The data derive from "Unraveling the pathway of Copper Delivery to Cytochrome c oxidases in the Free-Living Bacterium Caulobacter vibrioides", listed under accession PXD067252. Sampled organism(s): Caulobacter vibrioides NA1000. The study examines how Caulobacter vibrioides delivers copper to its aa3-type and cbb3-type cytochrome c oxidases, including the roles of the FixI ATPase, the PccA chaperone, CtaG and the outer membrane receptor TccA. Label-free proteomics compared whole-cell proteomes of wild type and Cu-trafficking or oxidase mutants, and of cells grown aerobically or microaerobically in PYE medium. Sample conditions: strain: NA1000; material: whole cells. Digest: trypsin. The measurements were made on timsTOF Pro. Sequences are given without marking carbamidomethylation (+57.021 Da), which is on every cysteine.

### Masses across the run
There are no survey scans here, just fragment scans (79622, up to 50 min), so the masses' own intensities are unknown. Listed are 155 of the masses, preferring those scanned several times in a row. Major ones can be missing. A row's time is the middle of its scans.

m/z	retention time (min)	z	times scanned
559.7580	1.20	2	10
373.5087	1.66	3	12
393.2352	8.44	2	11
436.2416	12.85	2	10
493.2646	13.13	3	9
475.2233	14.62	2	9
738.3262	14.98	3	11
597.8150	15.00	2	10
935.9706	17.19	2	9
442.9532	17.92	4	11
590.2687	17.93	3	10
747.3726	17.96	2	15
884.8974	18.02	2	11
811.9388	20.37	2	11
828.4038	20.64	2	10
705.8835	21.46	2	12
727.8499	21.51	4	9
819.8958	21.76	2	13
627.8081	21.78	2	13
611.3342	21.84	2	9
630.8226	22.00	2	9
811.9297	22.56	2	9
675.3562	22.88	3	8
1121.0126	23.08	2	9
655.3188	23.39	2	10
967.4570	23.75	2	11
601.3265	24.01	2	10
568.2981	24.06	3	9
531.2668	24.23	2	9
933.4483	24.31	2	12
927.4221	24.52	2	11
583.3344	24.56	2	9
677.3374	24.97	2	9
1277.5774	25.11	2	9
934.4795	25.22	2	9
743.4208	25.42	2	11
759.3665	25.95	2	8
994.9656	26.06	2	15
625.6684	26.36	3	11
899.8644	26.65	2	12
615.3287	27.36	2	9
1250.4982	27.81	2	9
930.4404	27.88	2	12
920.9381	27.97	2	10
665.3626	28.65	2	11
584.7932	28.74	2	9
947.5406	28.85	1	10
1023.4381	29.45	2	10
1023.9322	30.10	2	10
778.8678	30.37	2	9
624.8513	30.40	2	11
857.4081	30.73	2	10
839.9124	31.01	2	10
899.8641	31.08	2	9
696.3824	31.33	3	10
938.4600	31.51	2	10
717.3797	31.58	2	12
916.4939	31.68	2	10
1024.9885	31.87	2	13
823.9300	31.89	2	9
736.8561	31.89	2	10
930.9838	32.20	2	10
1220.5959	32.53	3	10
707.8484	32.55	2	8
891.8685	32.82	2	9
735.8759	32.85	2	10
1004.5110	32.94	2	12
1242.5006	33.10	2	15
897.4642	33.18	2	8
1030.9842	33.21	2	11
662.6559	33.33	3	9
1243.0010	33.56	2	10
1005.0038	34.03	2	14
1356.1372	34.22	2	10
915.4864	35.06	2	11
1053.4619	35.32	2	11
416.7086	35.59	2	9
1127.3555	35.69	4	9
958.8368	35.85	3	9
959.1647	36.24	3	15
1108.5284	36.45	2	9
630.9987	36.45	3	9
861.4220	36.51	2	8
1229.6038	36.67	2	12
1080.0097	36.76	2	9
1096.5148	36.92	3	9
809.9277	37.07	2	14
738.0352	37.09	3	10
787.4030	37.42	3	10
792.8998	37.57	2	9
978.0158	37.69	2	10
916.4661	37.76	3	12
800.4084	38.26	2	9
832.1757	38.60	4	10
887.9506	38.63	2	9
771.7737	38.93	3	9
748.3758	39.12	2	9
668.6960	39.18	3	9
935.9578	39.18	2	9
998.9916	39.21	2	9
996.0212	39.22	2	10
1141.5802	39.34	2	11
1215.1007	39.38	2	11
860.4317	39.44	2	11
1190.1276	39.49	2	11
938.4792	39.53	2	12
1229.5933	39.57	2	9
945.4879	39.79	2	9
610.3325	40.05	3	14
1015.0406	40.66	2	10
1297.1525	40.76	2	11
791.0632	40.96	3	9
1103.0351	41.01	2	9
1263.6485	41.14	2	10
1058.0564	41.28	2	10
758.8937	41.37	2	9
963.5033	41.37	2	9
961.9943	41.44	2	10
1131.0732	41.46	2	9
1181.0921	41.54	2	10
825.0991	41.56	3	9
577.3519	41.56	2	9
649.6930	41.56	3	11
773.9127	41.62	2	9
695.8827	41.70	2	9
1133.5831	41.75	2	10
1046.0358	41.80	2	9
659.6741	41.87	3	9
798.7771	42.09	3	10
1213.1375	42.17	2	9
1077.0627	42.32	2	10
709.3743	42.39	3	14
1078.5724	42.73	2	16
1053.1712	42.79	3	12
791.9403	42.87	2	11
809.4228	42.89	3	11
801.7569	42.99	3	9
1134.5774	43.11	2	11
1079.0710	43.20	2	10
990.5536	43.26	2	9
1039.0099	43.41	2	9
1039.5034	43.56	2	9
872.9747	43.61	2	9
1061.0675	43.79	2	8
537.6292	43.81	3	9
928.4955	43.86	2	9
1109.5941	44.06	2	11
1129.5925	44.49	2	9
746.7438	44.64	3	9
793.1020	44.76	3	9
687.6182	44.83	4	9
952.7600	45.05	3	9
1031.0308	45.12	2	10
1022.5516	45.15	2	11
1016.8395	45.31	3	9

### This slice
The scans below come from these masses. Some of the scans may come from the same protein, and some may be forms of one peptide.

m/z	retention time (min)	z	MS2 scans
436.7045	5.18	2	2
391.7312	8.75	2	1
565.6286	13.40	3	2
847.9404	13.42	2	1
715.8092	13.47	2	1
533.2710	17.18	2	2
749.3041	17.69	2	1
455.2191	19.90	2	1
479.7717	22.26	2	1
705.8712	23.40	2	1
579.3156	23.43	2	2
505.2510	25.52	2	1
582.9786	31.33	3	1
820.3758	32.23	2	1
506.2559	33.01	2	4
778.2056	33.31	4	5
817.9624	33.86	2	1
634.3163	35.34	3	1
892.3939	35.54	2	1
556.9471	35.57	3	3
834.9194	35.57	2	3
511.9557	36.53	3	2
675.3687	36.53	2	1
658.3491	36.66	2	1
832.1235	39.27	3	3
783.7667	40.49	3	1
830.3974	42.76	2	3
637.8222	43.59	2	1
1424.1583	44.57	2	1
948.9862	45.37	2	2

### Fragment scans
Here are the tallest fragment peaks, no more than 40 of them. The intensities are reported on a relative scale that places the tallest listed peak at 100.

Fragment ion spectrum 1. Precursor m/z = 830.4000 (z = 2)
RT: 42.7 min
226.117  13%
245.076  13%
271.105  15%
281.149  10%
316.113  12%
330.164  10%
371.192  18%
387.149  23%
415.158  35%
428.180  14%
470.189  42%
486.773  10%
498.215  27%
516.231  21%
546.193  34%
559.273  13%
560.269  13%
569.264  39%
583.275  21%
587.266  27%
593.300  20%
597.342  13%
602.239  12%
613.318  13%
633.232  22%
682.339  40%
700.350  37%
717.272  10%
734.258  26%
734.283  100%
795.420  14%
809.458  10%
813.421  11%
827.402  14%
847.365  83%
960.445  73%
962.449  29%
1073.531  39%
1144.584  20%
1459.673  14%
Annotated peaks:
271.105: y2 +HD
415.158: y4 +SG
546.193: y5 +M
633.232: y6 +S
734.283: y7 +T
847.365: y8 +L
960.445: y9 +L
1073.531: y10 +L
1144.584: y11 +A
1459.673: y14 +EDA
330.164: b3 +TVE
516.231: b5 +DA
587.266: b6 +A
700.350: b7 +L
813.421: b8 +L
498.215: b5-H2O
569.264: b6-H2O
682.339: b7-H2O
795.420: b8-H2O
559.273: a6
245.076: internal-ED
316.113: internal-EDA
371.192: internal-DAAL
387.149: internal-EDAA
Proposed peptides:
* TVEDAALLLTSMSGHD (0.99)

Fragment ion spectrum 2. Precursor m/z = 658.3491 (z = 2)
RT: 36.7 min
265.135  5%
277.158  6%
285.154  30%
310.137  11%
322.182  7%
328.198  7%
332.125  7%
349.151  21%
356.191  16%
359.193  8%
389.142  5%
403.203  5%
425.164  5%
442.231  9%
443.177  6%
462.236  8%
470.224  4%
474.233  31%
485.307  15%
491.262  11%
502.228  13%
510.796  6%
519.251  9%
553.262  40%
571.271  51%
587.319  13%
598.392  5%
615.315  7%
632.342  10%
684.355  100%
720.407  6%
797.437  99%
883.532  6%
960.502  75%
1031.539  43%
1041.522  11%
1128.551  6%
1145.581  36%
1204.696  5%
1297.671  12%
Annotated peaks:
359.193: y3 +PDK
442.231: y4 +T[Dehydrated]
571.271: y5 +E
684.355: y6 +L
797.437: y7 +I
960.502: y8 +Y
1031.539: y9 +A
1145.581: y10 +N
285.154: b3 +GLN
356.191: b4 +A
519.251: b5 +Y
632.342: b6 +I
553.262: y5-H2O
1128.551: y10-NH3
502.228: b5-NH3
615.315: b6-NH3
328.198: a4
491.262: a5
310.137: internal-ET[Dehydrated]P
349.151: internal-NAY
425.164: internal-ET[Dehydrated]PD
462.236: internal-LNAY
Proposed peptides:
* GLNAYILET[Dehydrated]PDK (0.80)

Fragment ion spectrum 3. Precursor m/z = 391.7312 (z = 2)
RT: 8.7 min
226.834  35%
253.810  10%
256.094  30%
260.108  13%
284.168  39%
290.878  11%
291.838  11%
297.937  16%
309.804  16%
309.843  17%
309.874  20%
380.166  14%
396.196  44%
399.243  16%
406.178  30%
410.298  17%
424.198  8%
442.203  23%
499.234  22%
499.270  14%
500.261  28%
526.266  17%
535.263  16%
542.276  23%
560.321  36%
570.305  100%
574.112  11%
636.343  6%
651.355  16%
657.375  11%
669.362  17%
Annotated peaks:
284.168: y2 +HK
499.270: y5 +GGT
570.305: y6 +A
669.362: y7 +V
636.343: b7
651.355: y7-H2O
Proposed peptides:
* LVAGGTHK (0.70)
* LVAHQSK (0.15)
The fragments do not clearly separate these candidates.

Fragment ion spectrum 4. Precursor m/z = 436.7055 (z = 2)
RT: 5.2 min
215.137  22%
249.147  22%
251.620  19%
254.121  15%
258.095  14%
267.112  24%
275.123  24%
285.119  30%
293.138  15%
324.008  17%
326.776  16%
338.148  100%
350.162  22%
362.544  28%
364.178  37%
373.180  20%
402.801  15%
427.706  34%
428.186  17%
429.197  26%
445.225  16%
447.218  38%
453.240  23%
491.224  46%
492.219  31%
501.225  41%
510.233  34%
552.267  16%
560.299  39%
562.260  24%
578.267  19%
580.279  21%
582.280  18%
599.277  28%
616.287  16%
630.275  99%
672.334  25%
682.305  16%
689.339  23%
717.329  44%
Annotated peaks:
293.138: y2 +HH
364.178: y3 +A
501.225: y4 +H
630.275: y5 +E
580.279: b5
717.329: b6 +H
491.224: b4-H2O
562.260: b5-H2O
350.162: b6-H2O^2+
215.137: a2
689.339: a6
427.706: prec-H2O^2+
428.186: prec-NH3^2+
338.148: internal-EHA
Proposed peptides:
* ELEHAHH (0.99)

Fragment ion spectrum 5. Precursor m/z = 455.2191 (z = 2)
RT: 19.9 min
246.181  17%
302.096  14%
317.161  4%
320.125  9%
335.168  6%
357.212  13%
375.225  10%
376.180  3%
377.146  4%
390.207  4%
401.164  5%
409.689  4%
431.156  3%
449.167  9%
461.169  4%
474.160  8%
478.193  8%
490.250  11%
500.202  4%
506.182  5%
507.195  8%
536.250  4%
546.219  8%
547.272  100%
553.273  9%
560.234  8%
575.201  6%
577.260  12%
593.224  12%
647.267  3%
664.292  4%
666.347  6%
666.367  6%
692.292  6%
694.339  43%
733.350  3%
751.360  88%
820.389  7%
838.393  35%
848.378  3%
Annotated peaks:
246.181: y2 +VK
375.225: y3 +E
490.250: y4 +D
547.272: y5 +G
694.339: y6 +F
751.360: y7 +G
376.180: y7^2+
838.393: y8 +S
357.212: y3-H2O
733.350: y7-H2O
820.389: y8-H2O
302.096: internal-GDE
320.125: internal-FGD
377.146: internal-GFGD
401.164: internal-GDEV
449.167: internal-FGDE
Proposed peptides:
* ASGFGDEVK (0.99)

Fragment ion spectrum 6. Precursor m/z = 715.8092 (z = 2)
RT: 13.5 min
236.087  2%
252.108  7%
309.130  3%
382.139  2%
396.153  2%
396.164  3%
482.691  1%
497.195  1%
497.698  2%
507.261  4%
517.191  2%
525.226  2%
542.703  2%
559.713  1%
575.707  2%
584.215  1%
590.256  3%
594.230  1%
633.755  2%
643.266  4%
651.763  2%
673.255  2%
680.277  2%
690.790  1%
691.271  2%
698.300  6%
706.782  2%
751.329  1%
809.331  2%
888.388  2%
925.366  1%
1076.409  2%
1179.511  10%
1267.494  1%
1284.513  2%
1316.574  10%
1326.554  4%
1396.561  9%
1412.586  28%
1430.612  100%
Annotated peaks:
507.261: y4
751.329: y6 +ED
888.388: y7 +H
1179.511: y10 +GSF
590.256: y10^2+
1316.574: y11 +H
252.108: b2 +NH
309.130: b3 +G
396.164: b4 +S
680.277: b6 +FH
809.331: b7 +E
542.703: b9^2+ +DC
1284.513: b11 +TV
525.226: b5-H2O
584.215: b10-H2O^2+
1267.494: b11-NH3
633.755: b11-H2O^2+
1430.612: prec
Proposed peptides:
* NHGSFHEDCTVK (0.99)

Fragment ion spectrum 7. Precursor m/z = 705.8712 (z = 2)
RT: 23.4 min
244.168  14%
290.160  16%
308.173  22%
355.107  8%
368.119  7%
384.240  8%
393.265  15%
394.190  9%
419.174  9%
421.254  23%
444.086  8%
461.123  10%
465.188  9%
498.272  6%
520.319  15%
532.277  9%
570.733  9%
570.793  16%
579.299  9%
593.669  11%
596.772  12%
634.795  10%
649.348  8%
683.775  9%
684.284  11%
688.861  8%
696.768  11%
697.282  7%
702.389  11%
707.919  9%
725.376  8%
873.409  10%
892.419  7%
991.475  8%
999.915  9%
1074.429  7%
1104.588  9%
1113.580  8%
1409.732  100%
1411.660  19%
Annotated peaks:
308.173: b3 +VHA
421.254: b4 +I
520.319: b5 +V
394.190: y8-NH3^2+
873.409: y9-H2O
579.299: y12-NH3^2+
290.160: b3-H2O
Proposed peptides:
* VHAIVSDTVADGAR (0.60)

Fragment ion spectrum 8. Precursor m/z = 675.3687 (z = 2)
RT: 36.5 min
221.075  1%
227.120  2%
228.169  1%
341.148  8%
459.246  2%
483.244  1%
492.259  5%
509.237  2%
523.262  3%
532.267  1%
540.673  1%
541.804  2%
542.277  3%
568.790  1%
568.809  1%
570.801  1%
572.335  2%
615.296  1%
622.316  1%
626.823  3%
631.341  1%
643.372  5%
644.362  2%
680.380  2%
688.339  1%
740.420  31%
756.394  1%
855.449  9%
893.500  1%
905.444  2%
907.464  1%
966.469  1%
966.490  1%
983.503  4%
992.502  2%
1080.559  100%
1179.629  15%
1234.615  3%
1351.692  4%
Annotated peaks:
459.246: y3 +FHR
572.335: y4 +L
643.372: y5 +A
740.420: y6 +P
855.449: y7 +D
983.503: y8 +Q
492.259: y8^2+
1080.559: y9 +P
1179.629: y10 +V
966.469: y8-NH3
483.244: y8-H2O^2+
532.267: y9-NH3^2+
631.341: y11-NH3^2+
341.148: internal-PQD
509.237: internal-PQDPA
622.316: internal-PQDPAL
Proposed peptides:
* AVVPQDPALFHR (0.99)

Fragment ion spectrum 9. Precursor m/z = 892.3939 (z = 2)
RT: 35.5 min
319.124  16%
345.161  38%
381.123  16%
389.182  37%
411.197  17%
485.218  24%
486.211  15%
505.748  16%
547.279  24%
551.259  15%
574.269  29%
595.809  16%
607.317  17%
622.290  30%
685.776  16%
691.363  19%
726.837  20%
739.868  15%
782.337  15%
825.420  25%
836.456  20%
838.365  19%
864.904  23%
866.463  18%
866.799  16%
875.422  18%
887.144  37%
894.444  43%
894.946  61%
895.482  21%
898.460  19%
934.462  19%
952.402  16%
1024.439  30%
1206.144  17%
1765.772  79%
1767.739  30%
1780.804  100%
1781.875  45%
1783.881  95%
Annotated peaks: nothing assigned
Proposed peptides: no reliable match

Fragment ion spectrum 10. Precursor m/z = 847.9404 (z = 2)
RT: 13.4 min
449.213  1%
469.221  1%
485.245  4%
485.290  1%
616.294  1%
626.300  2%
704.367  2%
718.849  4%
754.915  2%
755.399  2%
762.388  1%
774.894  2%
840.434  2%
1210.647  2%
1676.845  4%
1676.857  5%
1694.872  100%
Annotated peaks:
1210.647: y11
754.915: y14^2+ +AAR
485.245: b5
774.894: b15^2+
1694.872: prec
Proposed peptides:
* ADAARPPPPSHNSHLK (0.60)

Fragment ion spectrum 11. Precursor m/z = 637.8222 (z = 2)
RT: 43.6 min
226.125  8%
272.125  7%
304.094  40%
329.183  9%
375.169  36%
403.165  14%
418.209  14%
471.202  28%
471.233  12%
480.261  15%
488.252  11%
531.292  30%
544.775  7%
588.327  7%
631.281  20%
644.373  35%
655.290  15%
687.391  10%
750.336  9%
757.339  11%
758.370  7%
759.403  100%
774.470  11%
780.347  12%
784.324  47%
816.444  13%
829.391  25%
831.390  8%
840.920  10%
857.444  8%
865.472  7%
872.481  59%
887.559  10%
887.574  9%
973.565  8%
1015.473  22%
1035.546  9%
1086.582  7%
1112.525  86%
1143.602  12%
Annotated peaks:
418.209: y3 +ENR
531.292: y4 +L
644.373: y5 +L
759.403: y6 +D
872.481: y7 +L
1086.582: y9 +DV
1143.602: y10 +G
304.094: b3 +MGD
403.165: b4 +V
631.281: b6 +LD
857.444: b8 +LL
375.169: a4
272.125: internal-GDV
Proposed peptides:
* MGDVLDLLENR (0.99)
Likely also present: AHFDPSEIQLSQLLSVK (3+, m/z 638.01): b4 471.202, y7 774.470, b7 784.324, y8 887.559

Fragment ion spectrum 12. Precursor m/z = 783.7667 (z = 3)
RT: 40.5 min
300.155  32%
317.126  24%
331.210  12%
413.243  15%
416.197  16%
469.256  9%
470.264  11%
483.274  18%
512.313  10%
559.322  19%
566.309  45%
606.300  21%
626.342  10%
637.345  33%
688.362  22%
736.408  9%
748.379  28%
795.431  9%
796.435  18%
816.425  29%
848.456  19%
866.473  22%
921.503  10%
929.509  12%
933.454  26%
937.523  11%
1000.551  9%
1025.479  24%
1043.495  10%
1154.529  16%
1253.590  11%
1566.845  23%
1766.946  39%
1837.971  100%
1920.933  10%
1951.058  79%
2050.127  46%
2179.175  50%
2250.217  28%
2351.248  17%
Annotated peaks:
331.210: y3 +VGR
559.322: y5 +LD
688.362: y6 +E
816.425: y7 +Q
929.509: y8 +L
1000.551: y9 +A
1566.845: y14
848.456: y15^2+ +E
1766.946: y16 +A
1837.971: y17 +A
1951.058: y18 +I
2050.127: y19 +V
2179.175: y20 +E
2250.217: y21 +A
300.155: b3 +VAE
512.313: b5 +VI
470.264: b9^2+
921.503: b9-H2O
413.243: internal-AEVI
Proposed peptides:
* VAEVIAAERPDVVALQELDVGR (0.99)

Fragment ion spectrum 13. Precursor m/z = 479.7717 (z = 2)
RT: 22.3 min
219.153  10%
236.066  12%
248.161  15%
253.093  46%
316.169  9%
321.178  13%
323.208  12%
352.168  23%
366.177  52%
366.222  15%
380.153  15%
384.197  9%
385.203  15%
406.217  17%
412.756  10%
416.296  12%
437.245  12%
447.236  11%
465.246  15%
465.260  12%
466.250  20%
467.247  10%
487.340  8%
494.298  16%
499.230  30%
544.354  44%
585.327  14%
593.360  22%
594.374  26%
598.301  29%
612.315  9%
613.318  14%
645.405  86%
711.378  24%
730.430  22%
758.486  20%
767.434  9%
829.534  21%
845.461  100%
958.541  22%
Annotated peaks:
248.161: y2 +TK
494.298: y4 +FV
593.360: y5 +V
730.430: y6 +H
845.461: y7 +D
366.177: b3 +IDH
465.246: b4 +V
612.315: b5 +F
711.378: b6 +V
447.236: b4-H2O
958.541: prec
499.230: internal-DHVF
Proposed peptides:
* IDHVFVTK (0.99)

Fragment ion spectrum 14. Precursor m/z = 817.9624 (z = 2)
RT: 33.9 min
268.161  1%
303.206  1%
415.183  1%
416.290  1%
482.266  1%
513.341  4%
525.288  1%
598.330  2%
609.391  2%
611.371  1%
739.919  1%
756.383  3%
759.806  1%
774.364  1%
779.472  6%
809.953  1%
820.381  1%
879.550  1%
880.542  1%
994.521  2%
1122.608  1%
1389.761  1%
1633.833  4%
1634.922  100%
Annotated peaks:
303.206: y3 +GVK
416.290: y4 +L
513.341: y5 +P
739.919: y16^2+
598.330: b6
994.521: b10
1122.608: b12 +GA
1389.761: b15 +PLG
Proposed peptides:
* RALGEAGPLEGAPLGVK (0.90)

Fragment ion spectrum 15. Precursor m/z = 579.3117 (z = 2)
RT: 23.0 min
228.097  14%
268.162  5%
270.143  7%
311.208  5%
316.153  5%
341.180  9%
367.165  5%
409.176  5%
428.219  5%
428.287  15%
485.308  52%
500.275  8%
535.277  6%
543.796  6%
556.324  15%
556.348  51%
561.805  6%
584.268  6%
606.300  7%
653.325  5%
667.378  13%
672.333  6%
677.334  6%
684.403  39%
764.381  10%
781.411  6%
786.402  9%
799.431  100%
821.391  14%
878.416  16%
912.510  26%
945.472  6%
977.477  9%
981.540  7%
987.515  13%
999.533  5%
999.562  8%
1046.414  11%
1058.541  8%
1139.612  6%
Annotated peaks:
428.287: y4
485.308: y5 +G
556.348: y6 +A
684.403: y7 +Q
799.431: y8 +D
912.510: y9 +L
999.533: y10 +S
500.275: y10^2+
543.796: y11^2+ +S
667.378: y7-NH3
781.411: y8-H2O
981.540: y10-H2O
535.277: y11-NH3^2+
228.097: b3-H2O
341.180: b4-H2O
584.268: b6-H2O
Proposed peptides:
* ASSLDQAGPIAK (0.99)

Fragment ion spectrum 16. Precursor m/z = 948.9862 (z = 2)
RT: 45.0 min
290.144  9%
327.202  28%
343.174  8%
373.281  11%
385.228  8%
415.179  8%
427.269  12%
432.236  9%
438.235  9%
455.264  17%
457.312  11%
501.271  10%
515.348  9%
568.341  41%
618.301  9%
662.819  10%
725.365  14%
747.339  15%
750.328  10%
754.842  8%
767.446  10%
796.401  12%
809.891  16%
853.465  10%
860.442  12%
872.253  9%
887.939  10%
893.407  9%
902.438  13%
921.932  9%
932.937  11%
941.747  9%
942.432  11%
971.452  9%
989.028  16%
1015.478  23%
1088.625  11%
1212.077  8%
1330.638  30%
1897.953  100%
Annotated peaks:
432.236: y3 +AWR
747.339: y6 +GEE
860.442: y7 +I
455.264: b5
568.341: b6 +L
438.235: b5-NH3
427.269: a5
Proposed peptides:
* QAAALLGPEWIGEEAWR (0.90)

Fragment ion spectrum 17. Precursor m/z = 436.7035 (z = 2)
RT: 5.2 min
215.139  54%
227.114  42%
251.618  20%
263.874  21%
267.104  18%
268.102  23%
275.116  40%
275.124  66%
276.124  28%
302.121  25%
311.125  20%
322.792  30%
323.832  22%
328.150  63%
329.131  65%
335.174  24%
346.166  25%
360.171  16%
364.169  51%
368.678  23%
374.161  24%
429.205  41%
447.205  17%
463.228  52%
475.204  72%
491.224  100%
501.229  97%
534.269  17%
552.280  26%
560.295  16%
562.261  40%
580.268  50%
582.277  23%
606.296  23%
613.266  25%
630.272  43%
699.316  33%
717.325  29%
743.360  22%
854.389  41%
The same precursor as scan 4 and at about the same time. Recurring here: that scan's b5, b6, y3, y4 and y5.
Annotated peaks:
364.169: y3 +AHH
501.229: y4 +H
630.272: y5 +E
743.360: y6 +L
580.268: b5
717.325: b6 +H
275.124: y2-H2O
491.224: b4-H2O
562.261: b5-H2O
699.316: b6-H2O
215.139: a2
475.204: internal-EHAH
Proposed peptides:
* ELEHAHH (0.99)

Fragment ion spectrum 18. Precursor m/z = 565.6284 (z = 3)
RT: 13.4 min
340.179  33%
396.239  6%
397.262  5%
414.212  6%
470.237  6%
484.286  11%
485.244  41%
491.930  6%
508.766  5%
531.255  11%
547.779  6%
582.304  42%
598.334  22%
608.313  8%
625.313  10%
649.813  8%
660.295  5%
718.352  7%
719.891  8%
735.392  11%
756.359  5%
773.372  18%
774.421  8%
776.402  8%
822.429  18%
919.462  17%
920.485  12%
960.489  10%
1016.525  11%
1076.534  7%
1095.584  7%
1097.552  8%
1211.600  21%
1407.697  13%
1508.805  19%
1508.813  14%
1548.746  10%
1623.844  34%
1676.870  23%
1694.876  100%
Annotated peaks:
397.262: y3 +HLK
484.286: y4 +S
598.334: y5 +N
735.392: y6 +H
822.429: y7 +S
919.462: y8 +P
1016.525: y9 +P
508.766: y9^2+
1508.805: y14
1623.844: y15 +D
485.244: b5
582.304: b6 +P
340.179: b7^2+ +P
776.402: b8 +P
960.489: b10 +PS
1097.552: b11 +H
1211.600: b12 +N
649.813: b13^2+ +S
718.352: b14^2+ +H
1548.746: b15 +L
1095.584: y10-H2O
1694.876: prec
414.212: internal-DAAR
Proposed peptides:
* ADAARPPPPSHNSHLK (0.98)

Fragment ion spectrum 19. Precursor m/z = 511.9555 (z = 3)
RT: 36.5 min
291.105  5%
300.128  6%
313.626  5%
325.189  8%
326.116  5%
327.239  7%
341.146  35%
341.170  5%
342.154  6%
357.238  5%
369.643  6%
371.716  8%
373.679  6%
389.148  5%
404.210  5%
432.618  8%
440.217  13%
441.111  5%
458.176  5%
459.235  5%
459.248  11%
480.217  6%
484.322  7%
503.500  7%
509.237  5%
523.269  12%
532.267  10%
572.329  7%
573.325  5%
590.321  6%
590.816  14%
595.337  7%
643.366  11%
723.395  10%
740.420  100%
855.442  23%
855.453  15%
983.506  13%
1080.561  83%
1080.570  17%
Against scan 8, this peptide measures about 184.12 Da heavier. Shared peaks include scan 8's y3, y4, y5, y6, y7, y8 and y9.
Annotated peaks:
459.248: y3 +FHR
572.329: y4 +L
643.366: y5 +A
740.420: y6 +P
855.442: y7 +D
983.506: y8 +Q
1080.561: y9 +P
590.321: y10^2+ +V
723.395: y6-NH3
532.267: y9-NH3^2+
325.189: internal-VPQ
341.146: internal-PQD
440.217: internal-VPQD
509.237: internal-PQDPA
Proposed peptides:
* AIAVVPQDPALFHR (0.99)

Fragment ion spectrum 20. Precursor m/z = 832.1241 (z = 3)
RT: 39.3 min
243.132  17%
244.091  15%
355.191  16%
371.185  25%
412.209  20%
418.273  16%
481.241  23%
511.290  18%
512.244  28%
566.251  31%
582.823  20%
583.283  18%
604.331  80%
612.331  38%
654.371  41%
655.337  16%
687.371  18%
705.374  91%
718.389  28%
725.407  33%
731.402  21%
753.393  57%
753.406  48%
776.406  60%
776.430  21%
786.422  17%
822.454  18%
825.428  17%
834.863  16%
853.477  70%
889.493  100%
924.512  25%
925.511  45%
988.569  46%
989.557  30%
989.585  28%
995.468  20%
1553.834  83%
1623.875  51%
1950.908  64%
Annotated peaks:
418.273: y4
604.331: y6 +GE
705.374: y7 +T
776.406: y8 +A
889.493: y9 +L
988.569: y10 +V
243.132: b2 +LE
612.331: b5 +QLQ
853.477: b8 +AAV
924.512: b9 +A
687.371: y7-H2O
1553.834: y17-NH3
1623.875: y18-H2O
512.244: internal-PAATNG
Proposed peptides:
* LEQLQAAVAPAATNGAVLATGETLGK (0.90)

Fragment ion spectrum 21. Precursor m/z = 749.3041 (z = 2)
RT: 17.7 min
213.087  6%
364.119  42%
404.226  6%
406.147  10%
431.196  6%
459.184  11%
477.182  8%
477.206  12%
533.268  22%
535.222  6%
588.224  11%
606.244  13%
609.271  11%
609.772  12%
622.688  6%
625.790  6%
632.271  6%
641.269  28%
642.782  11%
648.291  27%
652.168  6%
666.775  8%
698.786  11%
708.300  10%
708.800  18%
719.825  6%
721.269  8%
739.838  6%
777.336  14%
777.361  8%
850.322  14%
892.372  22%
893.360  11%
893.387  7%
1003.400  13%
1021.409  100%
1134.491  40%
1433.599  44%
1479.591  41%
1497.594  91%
Annotated peaks:
404.226: y4
533.268: y5 +E
648.291: y6 +D
777.336: y7 +E
892.372: y8 +D
1021.409: y9 +E
1134.491: y10 +I
641.269: y11^2+ +M[Oxidation]
698.786: y12^2+ +D
364.119: b3 +TDM[Oxidation]
477.206: b4 +I
606.244: b5 +E
721.269: b6 +D
850.322: b7 +E
1003.400: y9-H2O
609.271: y11-CH4SO^2+
632.271: y11-H2O^2+
459.184: b4-H2O
588.224: b5-H2O
609.772: y11-CH4SO^2+ 13C
Proposed peptides:
* TDM[Oxidation]IEDEDETGAR (0.50)
* TDM[Oxidation]LEDEDETGAR (0.50)
Leucine and isoleucine cannot be told apart here.

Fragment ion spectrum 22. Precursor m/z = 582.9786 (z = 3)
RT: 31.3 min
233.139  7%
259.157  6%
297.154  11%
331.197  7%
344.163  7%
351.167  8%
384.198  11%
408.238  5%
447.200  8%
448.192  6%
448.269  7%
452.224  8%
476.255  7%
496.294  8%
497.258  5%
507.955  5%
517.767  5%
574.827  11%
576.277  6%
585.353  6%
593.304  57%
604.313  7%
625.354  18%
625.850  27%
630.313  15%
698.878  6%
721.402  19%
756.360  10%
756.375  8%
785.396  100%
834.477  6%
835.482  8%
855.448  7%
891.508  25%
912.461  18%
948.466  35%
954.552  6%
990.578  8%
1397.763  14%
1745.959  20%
Annotated peaks:
593.304: y5
297.154: y5^2+
721.402: y6 +K
834.477: y7 +I
891.508: y8 +G
990.578: y9 +V
574.827: y11^2+ +GT
625.354: y12^2+ +T
698.878: y13^2+ +F
351.167: b4
576.277: y5-NH3
625.850: y12^2+ 13C
Proposed peptides:
* [Gln->pyro-Glu]-QPAAFTGTVGIKPTYGR (0.99)

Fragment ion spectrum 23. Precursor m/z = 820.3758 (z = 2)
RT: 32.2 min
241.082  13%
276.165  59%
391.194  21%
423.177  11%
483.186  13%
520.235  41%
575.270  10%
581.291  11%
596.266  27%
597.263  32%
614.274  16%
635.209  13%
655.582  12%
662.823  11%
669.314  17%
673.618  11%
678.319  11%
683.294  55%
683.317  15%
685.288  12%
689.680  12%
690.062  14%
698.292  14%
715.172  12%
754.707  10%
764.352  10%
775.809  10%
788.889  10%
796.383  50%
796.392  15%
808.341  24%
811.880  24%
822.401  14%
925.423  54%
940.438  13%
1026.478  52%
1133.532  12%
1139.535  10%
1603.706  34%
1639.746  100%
Annotated peaks:
276.165: y2 +TR
391.194: y3 +N[Deamidated]
520.235: y4 +E
683.294: y5 +Y
796.383: y6 +I
925.423: y7 +E
1026.478: y8 +T
662.823: y11^2+ +ANL
614.274: b6
241.082: b2-H2O
483.186: b5-H2O
596.266: b6-H2O
698.292: b7-NH3
940.438: b9-NH3
1639.746: prec
Proposed peptides:
* EEGANLTEIYEN[Deamidated]TR (0.99)

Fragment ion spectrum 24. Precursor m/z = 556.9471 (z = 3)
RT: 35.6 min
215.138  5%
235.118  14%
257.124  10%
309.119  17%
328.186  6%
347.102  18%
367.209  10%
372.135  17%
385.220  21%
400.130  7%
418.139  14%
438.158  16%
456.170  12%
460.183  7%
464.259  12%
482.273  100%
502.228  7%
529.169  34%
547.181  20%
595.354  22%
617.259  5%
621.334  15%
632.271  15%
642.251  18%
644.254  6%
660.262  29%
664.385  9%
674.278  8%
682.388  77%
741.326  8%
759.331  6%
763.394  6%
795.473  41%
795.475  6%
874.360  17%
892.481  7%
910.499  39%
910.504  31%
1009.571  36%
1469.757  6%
Annotated peaks:
385.220: y3 +HTK
482.273: y4 +P
595.354: y5 +L
682.388: y6 +S
795.473: y7 +I
910.499: y8 +D
1009.571: y9 +V
418.139: b4
547.181: b5 +E
660.262: b6 +I
759.331: b7 +V
874.360: b8 +D
367.209: y3-H2O
464.259: y4-H2O
664.385: y6-H2O
892.481: y8-H2O
400.130: b4-H2O
529.169: b5-H2O
642.251: b6-H2O
741.326: b7-H2O
632.271: a6
235.118: internal-PH
328.186: internal-IVD
347.102: internal-GCE
460.183: internal-GCEI
Proposed peptides:
* EAGCEIVDISLPHTK (0.99)

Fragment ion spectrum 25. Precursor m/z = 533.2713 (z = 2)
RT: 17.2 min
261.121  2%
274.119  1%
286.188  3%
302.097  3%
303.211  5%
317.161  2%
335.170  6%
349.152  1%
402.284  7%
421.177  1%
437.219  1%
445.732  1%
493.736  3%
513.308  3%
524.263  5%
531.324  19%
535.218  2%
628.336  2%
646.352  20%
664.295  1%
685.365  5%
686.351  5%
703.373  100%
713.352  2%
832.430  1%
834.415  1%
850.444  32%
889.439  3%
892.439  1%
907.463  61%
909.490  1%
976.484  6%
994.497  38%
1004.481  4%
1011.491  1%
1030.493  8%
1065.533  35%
Against scan 5, this peptide measures about 156.10 Da heavier. Moved by the same mass: scan 5's y2 to 402.284 (y3 here), y3 to 531.324 (y4 here), y4 to 646.352 (y5 here), y5 to 703.373 (y6 here), y6 to 850.444 (y7 here).
Annotated peaks:
303.211: y2 +KR
402.284: y3 +V
531.324: y4 +E
646.352: y5 +D
703.373: y6 +G
850.444: y7 +F
907.463: y8 +G
994.497: y9 +S
535.218: b6
286.188: y2-NH3
513.308: y4-H2O
628.336: y5-H2O
685.365: y6-H2O
686.351: y6-NH3
832.430: y7-H2O
976.484: y9-H2O
524.263: prec-H2O^2+
1065.533: prec
302.097: internal-GDE
349.152: internal-SGFG
Proposed peptides:
* ASGFGDEVKR (0.99)

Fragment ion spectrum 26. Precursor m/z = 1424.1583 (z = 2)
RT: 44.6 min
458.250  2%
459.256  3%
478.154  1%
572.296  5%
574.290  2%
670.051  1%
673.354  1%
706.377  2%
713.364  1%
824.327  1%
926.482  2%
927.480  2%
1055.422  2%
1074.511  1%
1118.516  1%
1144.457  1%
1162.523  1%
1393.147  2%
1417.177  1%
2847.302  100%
Annotated peaks:
458.250: y3 +PWR
572.296: y4 +N
673.354: y5 +T
926.482: y8 +GPV
713.364: b6-H2O
1162.523: b11-H2O
2847.302: prec
Proposed peptides:
* LNLDQFAM[Oxidation]GSSNETSYFGPVTNPWR (0.60)

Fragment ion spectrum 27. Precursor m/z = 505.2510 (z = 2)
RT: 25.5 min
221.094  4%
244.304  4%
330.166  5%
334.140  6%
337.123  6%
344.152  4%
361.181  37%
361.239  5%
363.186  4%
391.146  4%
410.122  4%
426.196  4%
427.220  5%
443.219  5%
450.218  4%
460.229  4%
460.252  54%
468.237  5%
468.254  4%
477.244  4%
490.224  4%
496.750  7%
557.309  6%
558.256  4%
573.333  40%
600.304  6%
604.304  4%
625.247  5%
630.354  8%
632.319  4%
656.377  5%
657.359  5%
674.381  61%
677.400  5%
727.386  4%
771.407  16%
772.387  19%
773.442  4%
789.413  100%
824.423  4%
Annotated peaks:
361.181: y3 +GER
460.252: y4 +V
573.333: y5 +L
674.381: y6 +T
789.413: y7 +D
221.094: b2 +GY
344.152: y3-NH3
443.219: y4-NH3
656.377: y6-H2O
657.359: y6-NH3
771.407: y7-H2O
772.387: y7-NH3
330.166: internal-DTL
Proposed peptides:
* GYDTLVGER (0.99)

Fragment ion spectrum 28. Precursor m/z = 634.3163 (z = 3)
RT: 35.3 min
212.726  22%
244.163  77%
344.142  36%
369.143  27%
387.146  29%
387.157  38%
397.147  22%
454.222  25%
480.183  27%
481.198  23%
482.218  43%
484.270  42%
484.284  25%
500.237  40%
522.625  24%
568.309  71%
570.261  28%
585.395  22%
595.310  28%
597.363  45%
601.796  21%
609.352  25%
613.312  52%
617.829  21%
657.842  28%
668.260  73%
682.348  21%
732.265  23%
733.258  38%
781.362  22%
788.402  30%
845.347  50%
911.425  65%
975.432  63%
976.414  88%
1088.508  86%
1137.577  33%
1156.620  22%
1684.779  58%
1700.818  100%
Relative to scan 1, this peptide measures about 241.14 Da heavier. Shifted by that mass: that scan's y7 to 975.432 (y9 here), y8 to 1088.508 (y10 here), y14 to 1700.818 (y16 here).
Annotated peaks:
244.163: y2 +PK
975.432: y9
1088.508: y10 +L
657.842: y12^2+ +LL
1700.818: y16
911.425: y9-CH4SO
682.348: b7-H2O
397.147: internal-SGHD
Proposed peptides:
* TVEDAALLLTSM[Oxidation]SGHDPK (0.90)

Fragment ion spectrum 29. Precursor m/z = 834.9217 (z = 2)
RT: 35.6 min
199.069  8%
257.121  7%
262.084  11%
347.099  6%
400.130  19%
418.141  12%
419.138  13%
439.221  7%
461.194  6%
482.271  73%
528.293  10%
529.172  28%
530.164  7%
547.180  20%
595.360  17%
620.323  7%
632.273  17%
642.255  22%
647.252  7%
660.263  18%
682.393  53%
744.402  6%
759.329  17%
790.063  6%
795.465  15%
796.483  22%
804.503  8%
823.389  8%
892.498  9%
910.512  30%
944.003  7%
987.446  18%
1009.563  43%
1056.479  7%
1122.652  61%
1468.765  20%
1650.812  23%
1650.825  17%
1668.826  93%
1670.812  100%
Same neutral mass as scan 24, in a different charge state and at about the same time. The peaks in common include scan 24's b6, b7, y4, y5, y6, y7, y8 and y9.
Annotated peaks:
482.271: y4
595.360: y5 +L
682.393: y6 +S
795.465: y7 +I
910.512: y8 +D
1009.563: y9 +V
1122.652: y10 +I
1468.765: y13 +GCE
418.141: b4
547.180: b5 +E
660.263: b6 +I
759.329: b7 +V
987.446: b9 +DI
892.498: y8-H2O
400.130: b4-H2O
529.172: b5-H2O
642.255: b6-H2O
1056.479: b10-H2O
632.273: a6
1668.826: prec
347.099: internal-GCE
Proposed peptides:
* EAGCEIVDISLPHTK (0.99)

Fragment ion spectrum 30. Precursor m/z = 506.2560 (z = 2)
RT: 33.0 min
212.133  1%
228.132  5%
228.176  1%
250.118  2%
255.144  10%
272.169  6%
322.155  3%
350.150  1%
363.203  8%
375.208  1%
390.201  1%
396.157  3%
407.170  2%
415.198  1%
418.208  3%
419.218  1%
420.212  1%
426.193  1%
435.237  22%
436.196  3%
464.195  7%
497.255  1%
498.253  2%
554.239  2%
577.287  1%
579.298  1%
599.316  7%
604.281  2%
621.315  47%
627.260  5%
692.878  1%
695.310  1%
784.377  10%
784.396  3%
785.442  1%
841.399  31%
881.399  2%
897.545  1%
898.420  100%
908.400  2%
Annotated peaks:
272.169: y2 +PR
435.237: y3 +Y
621.315: y4 +W
784.377: y5 +Y
841.399: y6 +G
898.420: y7 +G
228.132: b3 +IGG
255.144: y2-NH3
418.208: y3-NH3
604.281: y4-NH3
881.399: y7-NH3
497.255: prec-H2O^2+
322.155: internal-YW-CO
350.150: internal-YW
407.170: internal-GYW
464.195: internal-GGYW
Proposed peptides:
* IGGYWYPR (0.99)

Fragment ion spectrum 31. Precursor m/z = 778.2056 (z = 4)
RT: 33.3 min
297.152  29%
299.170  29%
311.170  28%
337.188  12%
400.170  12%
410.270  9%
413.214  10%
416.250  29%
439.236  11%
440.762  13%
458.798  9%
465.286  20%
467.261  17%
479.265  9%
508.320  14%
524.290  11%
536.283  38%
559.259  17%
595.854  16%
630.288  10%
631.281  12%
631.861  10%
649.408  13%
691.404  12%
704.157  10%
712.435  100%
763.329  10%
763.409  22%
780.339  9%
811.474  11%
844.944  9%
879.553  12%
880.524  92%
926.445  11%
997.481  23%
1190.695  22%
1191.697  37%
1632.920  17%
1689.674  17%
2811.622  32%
Annotated peaks:
416.250: y4
712.435: y7 +PAK
880.524: y9 +PA
440.762: y9^2+
1190.695: y13
2811.622: y31
299.170: b3 +AVQ
467.261: b5 +PA
763.409: b8 +QPA
311.170: internal-AAAP
337.188: internal-PAAP
536.283: internal-PAQPAA
Proposed peptides:
* AVQPAQPAAPLAKPPVVAAAAPAAAPAPAKPATK (0.60)

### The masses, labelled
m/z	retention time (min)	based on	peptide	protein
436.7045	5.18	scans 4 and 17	ELEHAHH	stpX
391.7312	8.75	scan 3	LVAGGTHK (uncertain)	NAD-dependent benzaldehyde dehydrogenase II (A0A0H3C9W2), if the peptide is right
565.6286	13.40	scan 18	ADAARPPPPSHNSHLK	stpX
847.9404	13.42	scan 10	ADAARPPPPSHNSHLK (uncertain)	stpX, if the peptide is right
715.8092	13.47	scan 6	NHGSFHEDCTVK	queF
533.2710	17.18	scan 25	ASGFGDEVKR	gatA
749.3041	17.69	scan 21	TDM[Oxidation]IEDEDETGAR (I or L uncertain)	Multidrug resistance ABC transporter, ATP-binding and permease components (A0A0H3CF72)
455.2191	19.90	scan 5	ASGFGDEVK	gatA
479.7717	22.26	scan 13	IDHVFVTK	Endonuclease/exonuclease/phosphatase family protein (A0A0H3C408)
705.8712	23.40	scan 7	VHAIVSDTVADGAR (uncertain)	NAD-dependent benzaldehyde dehydrogenase II (A0A0H3C9W2), if the peptide is right
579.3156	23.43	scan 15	ASSLDQAGPIAK	gatA
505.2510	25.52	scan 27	GYDTLVGER	Multidrug resistance ABC transporter, ATP-binding and permease components (A0A0H3CF72)
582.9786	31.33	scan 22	[Gln->pyro-Glu]-QPAAFTGTVGIKPTYGR	gatA
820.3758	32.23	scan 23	EEGANLTEIYEN[Deamidated]TR	gatA
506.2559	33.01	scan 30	IGGYWYPR	queF
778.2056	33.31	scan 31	AVQPAQPAAPLAKPPVVAAAAPAAAPAPAKPATK (uncertain)	stpX, if the peptide is right
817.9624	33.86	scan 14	RALGEAGPLEGAPLGVK	gatA
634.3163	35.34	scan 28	TVEDAALLLTSM[Oxidation]SGHDPK	gatA
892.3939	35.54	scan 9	no label	-
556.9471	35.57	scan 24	EAGCEIVDISLPHTK	gatA
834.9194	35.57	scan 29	EAGCEIVDISLPHTK	gatA
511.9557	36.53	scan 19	AIAVVPQDPALFHR	Multidrug resistance ABC transporter, ATP-binding and permease components (A0A0H3CF72)
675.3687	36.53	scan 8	AVVPQDPALFHR	Multidrug resistance ABC transporter, ATP-binding and permease components (A0A0H3CF72)
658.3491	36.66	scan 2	GLNAYILET[Dehydrated]PDK (uncertain)	gatA, if the peptide is right
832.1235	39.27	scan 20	LEQLQAAVAPAATNGAVLATGETLGK	stpX
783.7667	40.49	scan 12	VAEVIAAERPDVVALQELDVGR	Endonuclease/exonuclease/phosphatase family protein (A0A0H3C408)
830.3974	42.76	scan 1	TVEDAALLLTSMSGHD	gatA
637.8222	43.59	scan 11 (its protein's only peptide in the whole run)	MGDVLDLLENR	Spore coat polysaccharide biosynthesis protein spsF (A0A0H3CCV2) (rests on one peptide)
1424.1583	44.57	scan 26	LNLDQFAM[Oxidation]GSSNETSYFGPVTNPWR (uncertain)	gatA, if the peptide is right
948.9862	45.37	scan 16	QAAALLGPEWIGEEAWR	Endonuclease/exonuclease/phosphatase family protein (A0A0H3C408)

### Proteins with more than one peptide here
- Scans 1, 5, 14, 15, 22, 23, 24, 25, 28 and 29: 9 peptides of Glutamyl-tRNA(Gln) amidotransferase subunit A (gatA, B8GZJ5). These scans cover residues 61-77, 184-200, 210-239, 292-306 and 336-359 of its 489 residues. Scans 2 and 26 may belong here too.
- Scans 4, 17, 18 and 20: 3 peptides of Stalk-specific protein X (stpX, A0A0H3C927). These scans cover residues 81-96, 201-226 and 636-642 of its 642 residues. Scans 10 and 31 may belong here too.
- Scans 6 and 30: 2 peptides of NADPH-dependent 7-cyano-7-deazaguanine reductase (queF, B8H0X4). These scans cover residues 85-96 and 112-119 of its 151 residues.
- Scans 8, 19, 21 and 27: 4 peptides of Multidrug resistance ABC transporter, ATP-binding and permease components (CCNA_03533, A0A0H3CF72). These scans cover residues 2-14, 433-446 and 483-491 of its 597 residues.
- Scans 12, 13 and 16: 3 peptides of Endonuclease/exonuclease/phosphatase family protein (CCNA_00557, A0A0H3C408). These scans cover residues 26-47, 141-157 and 209-216 of its 259 residues.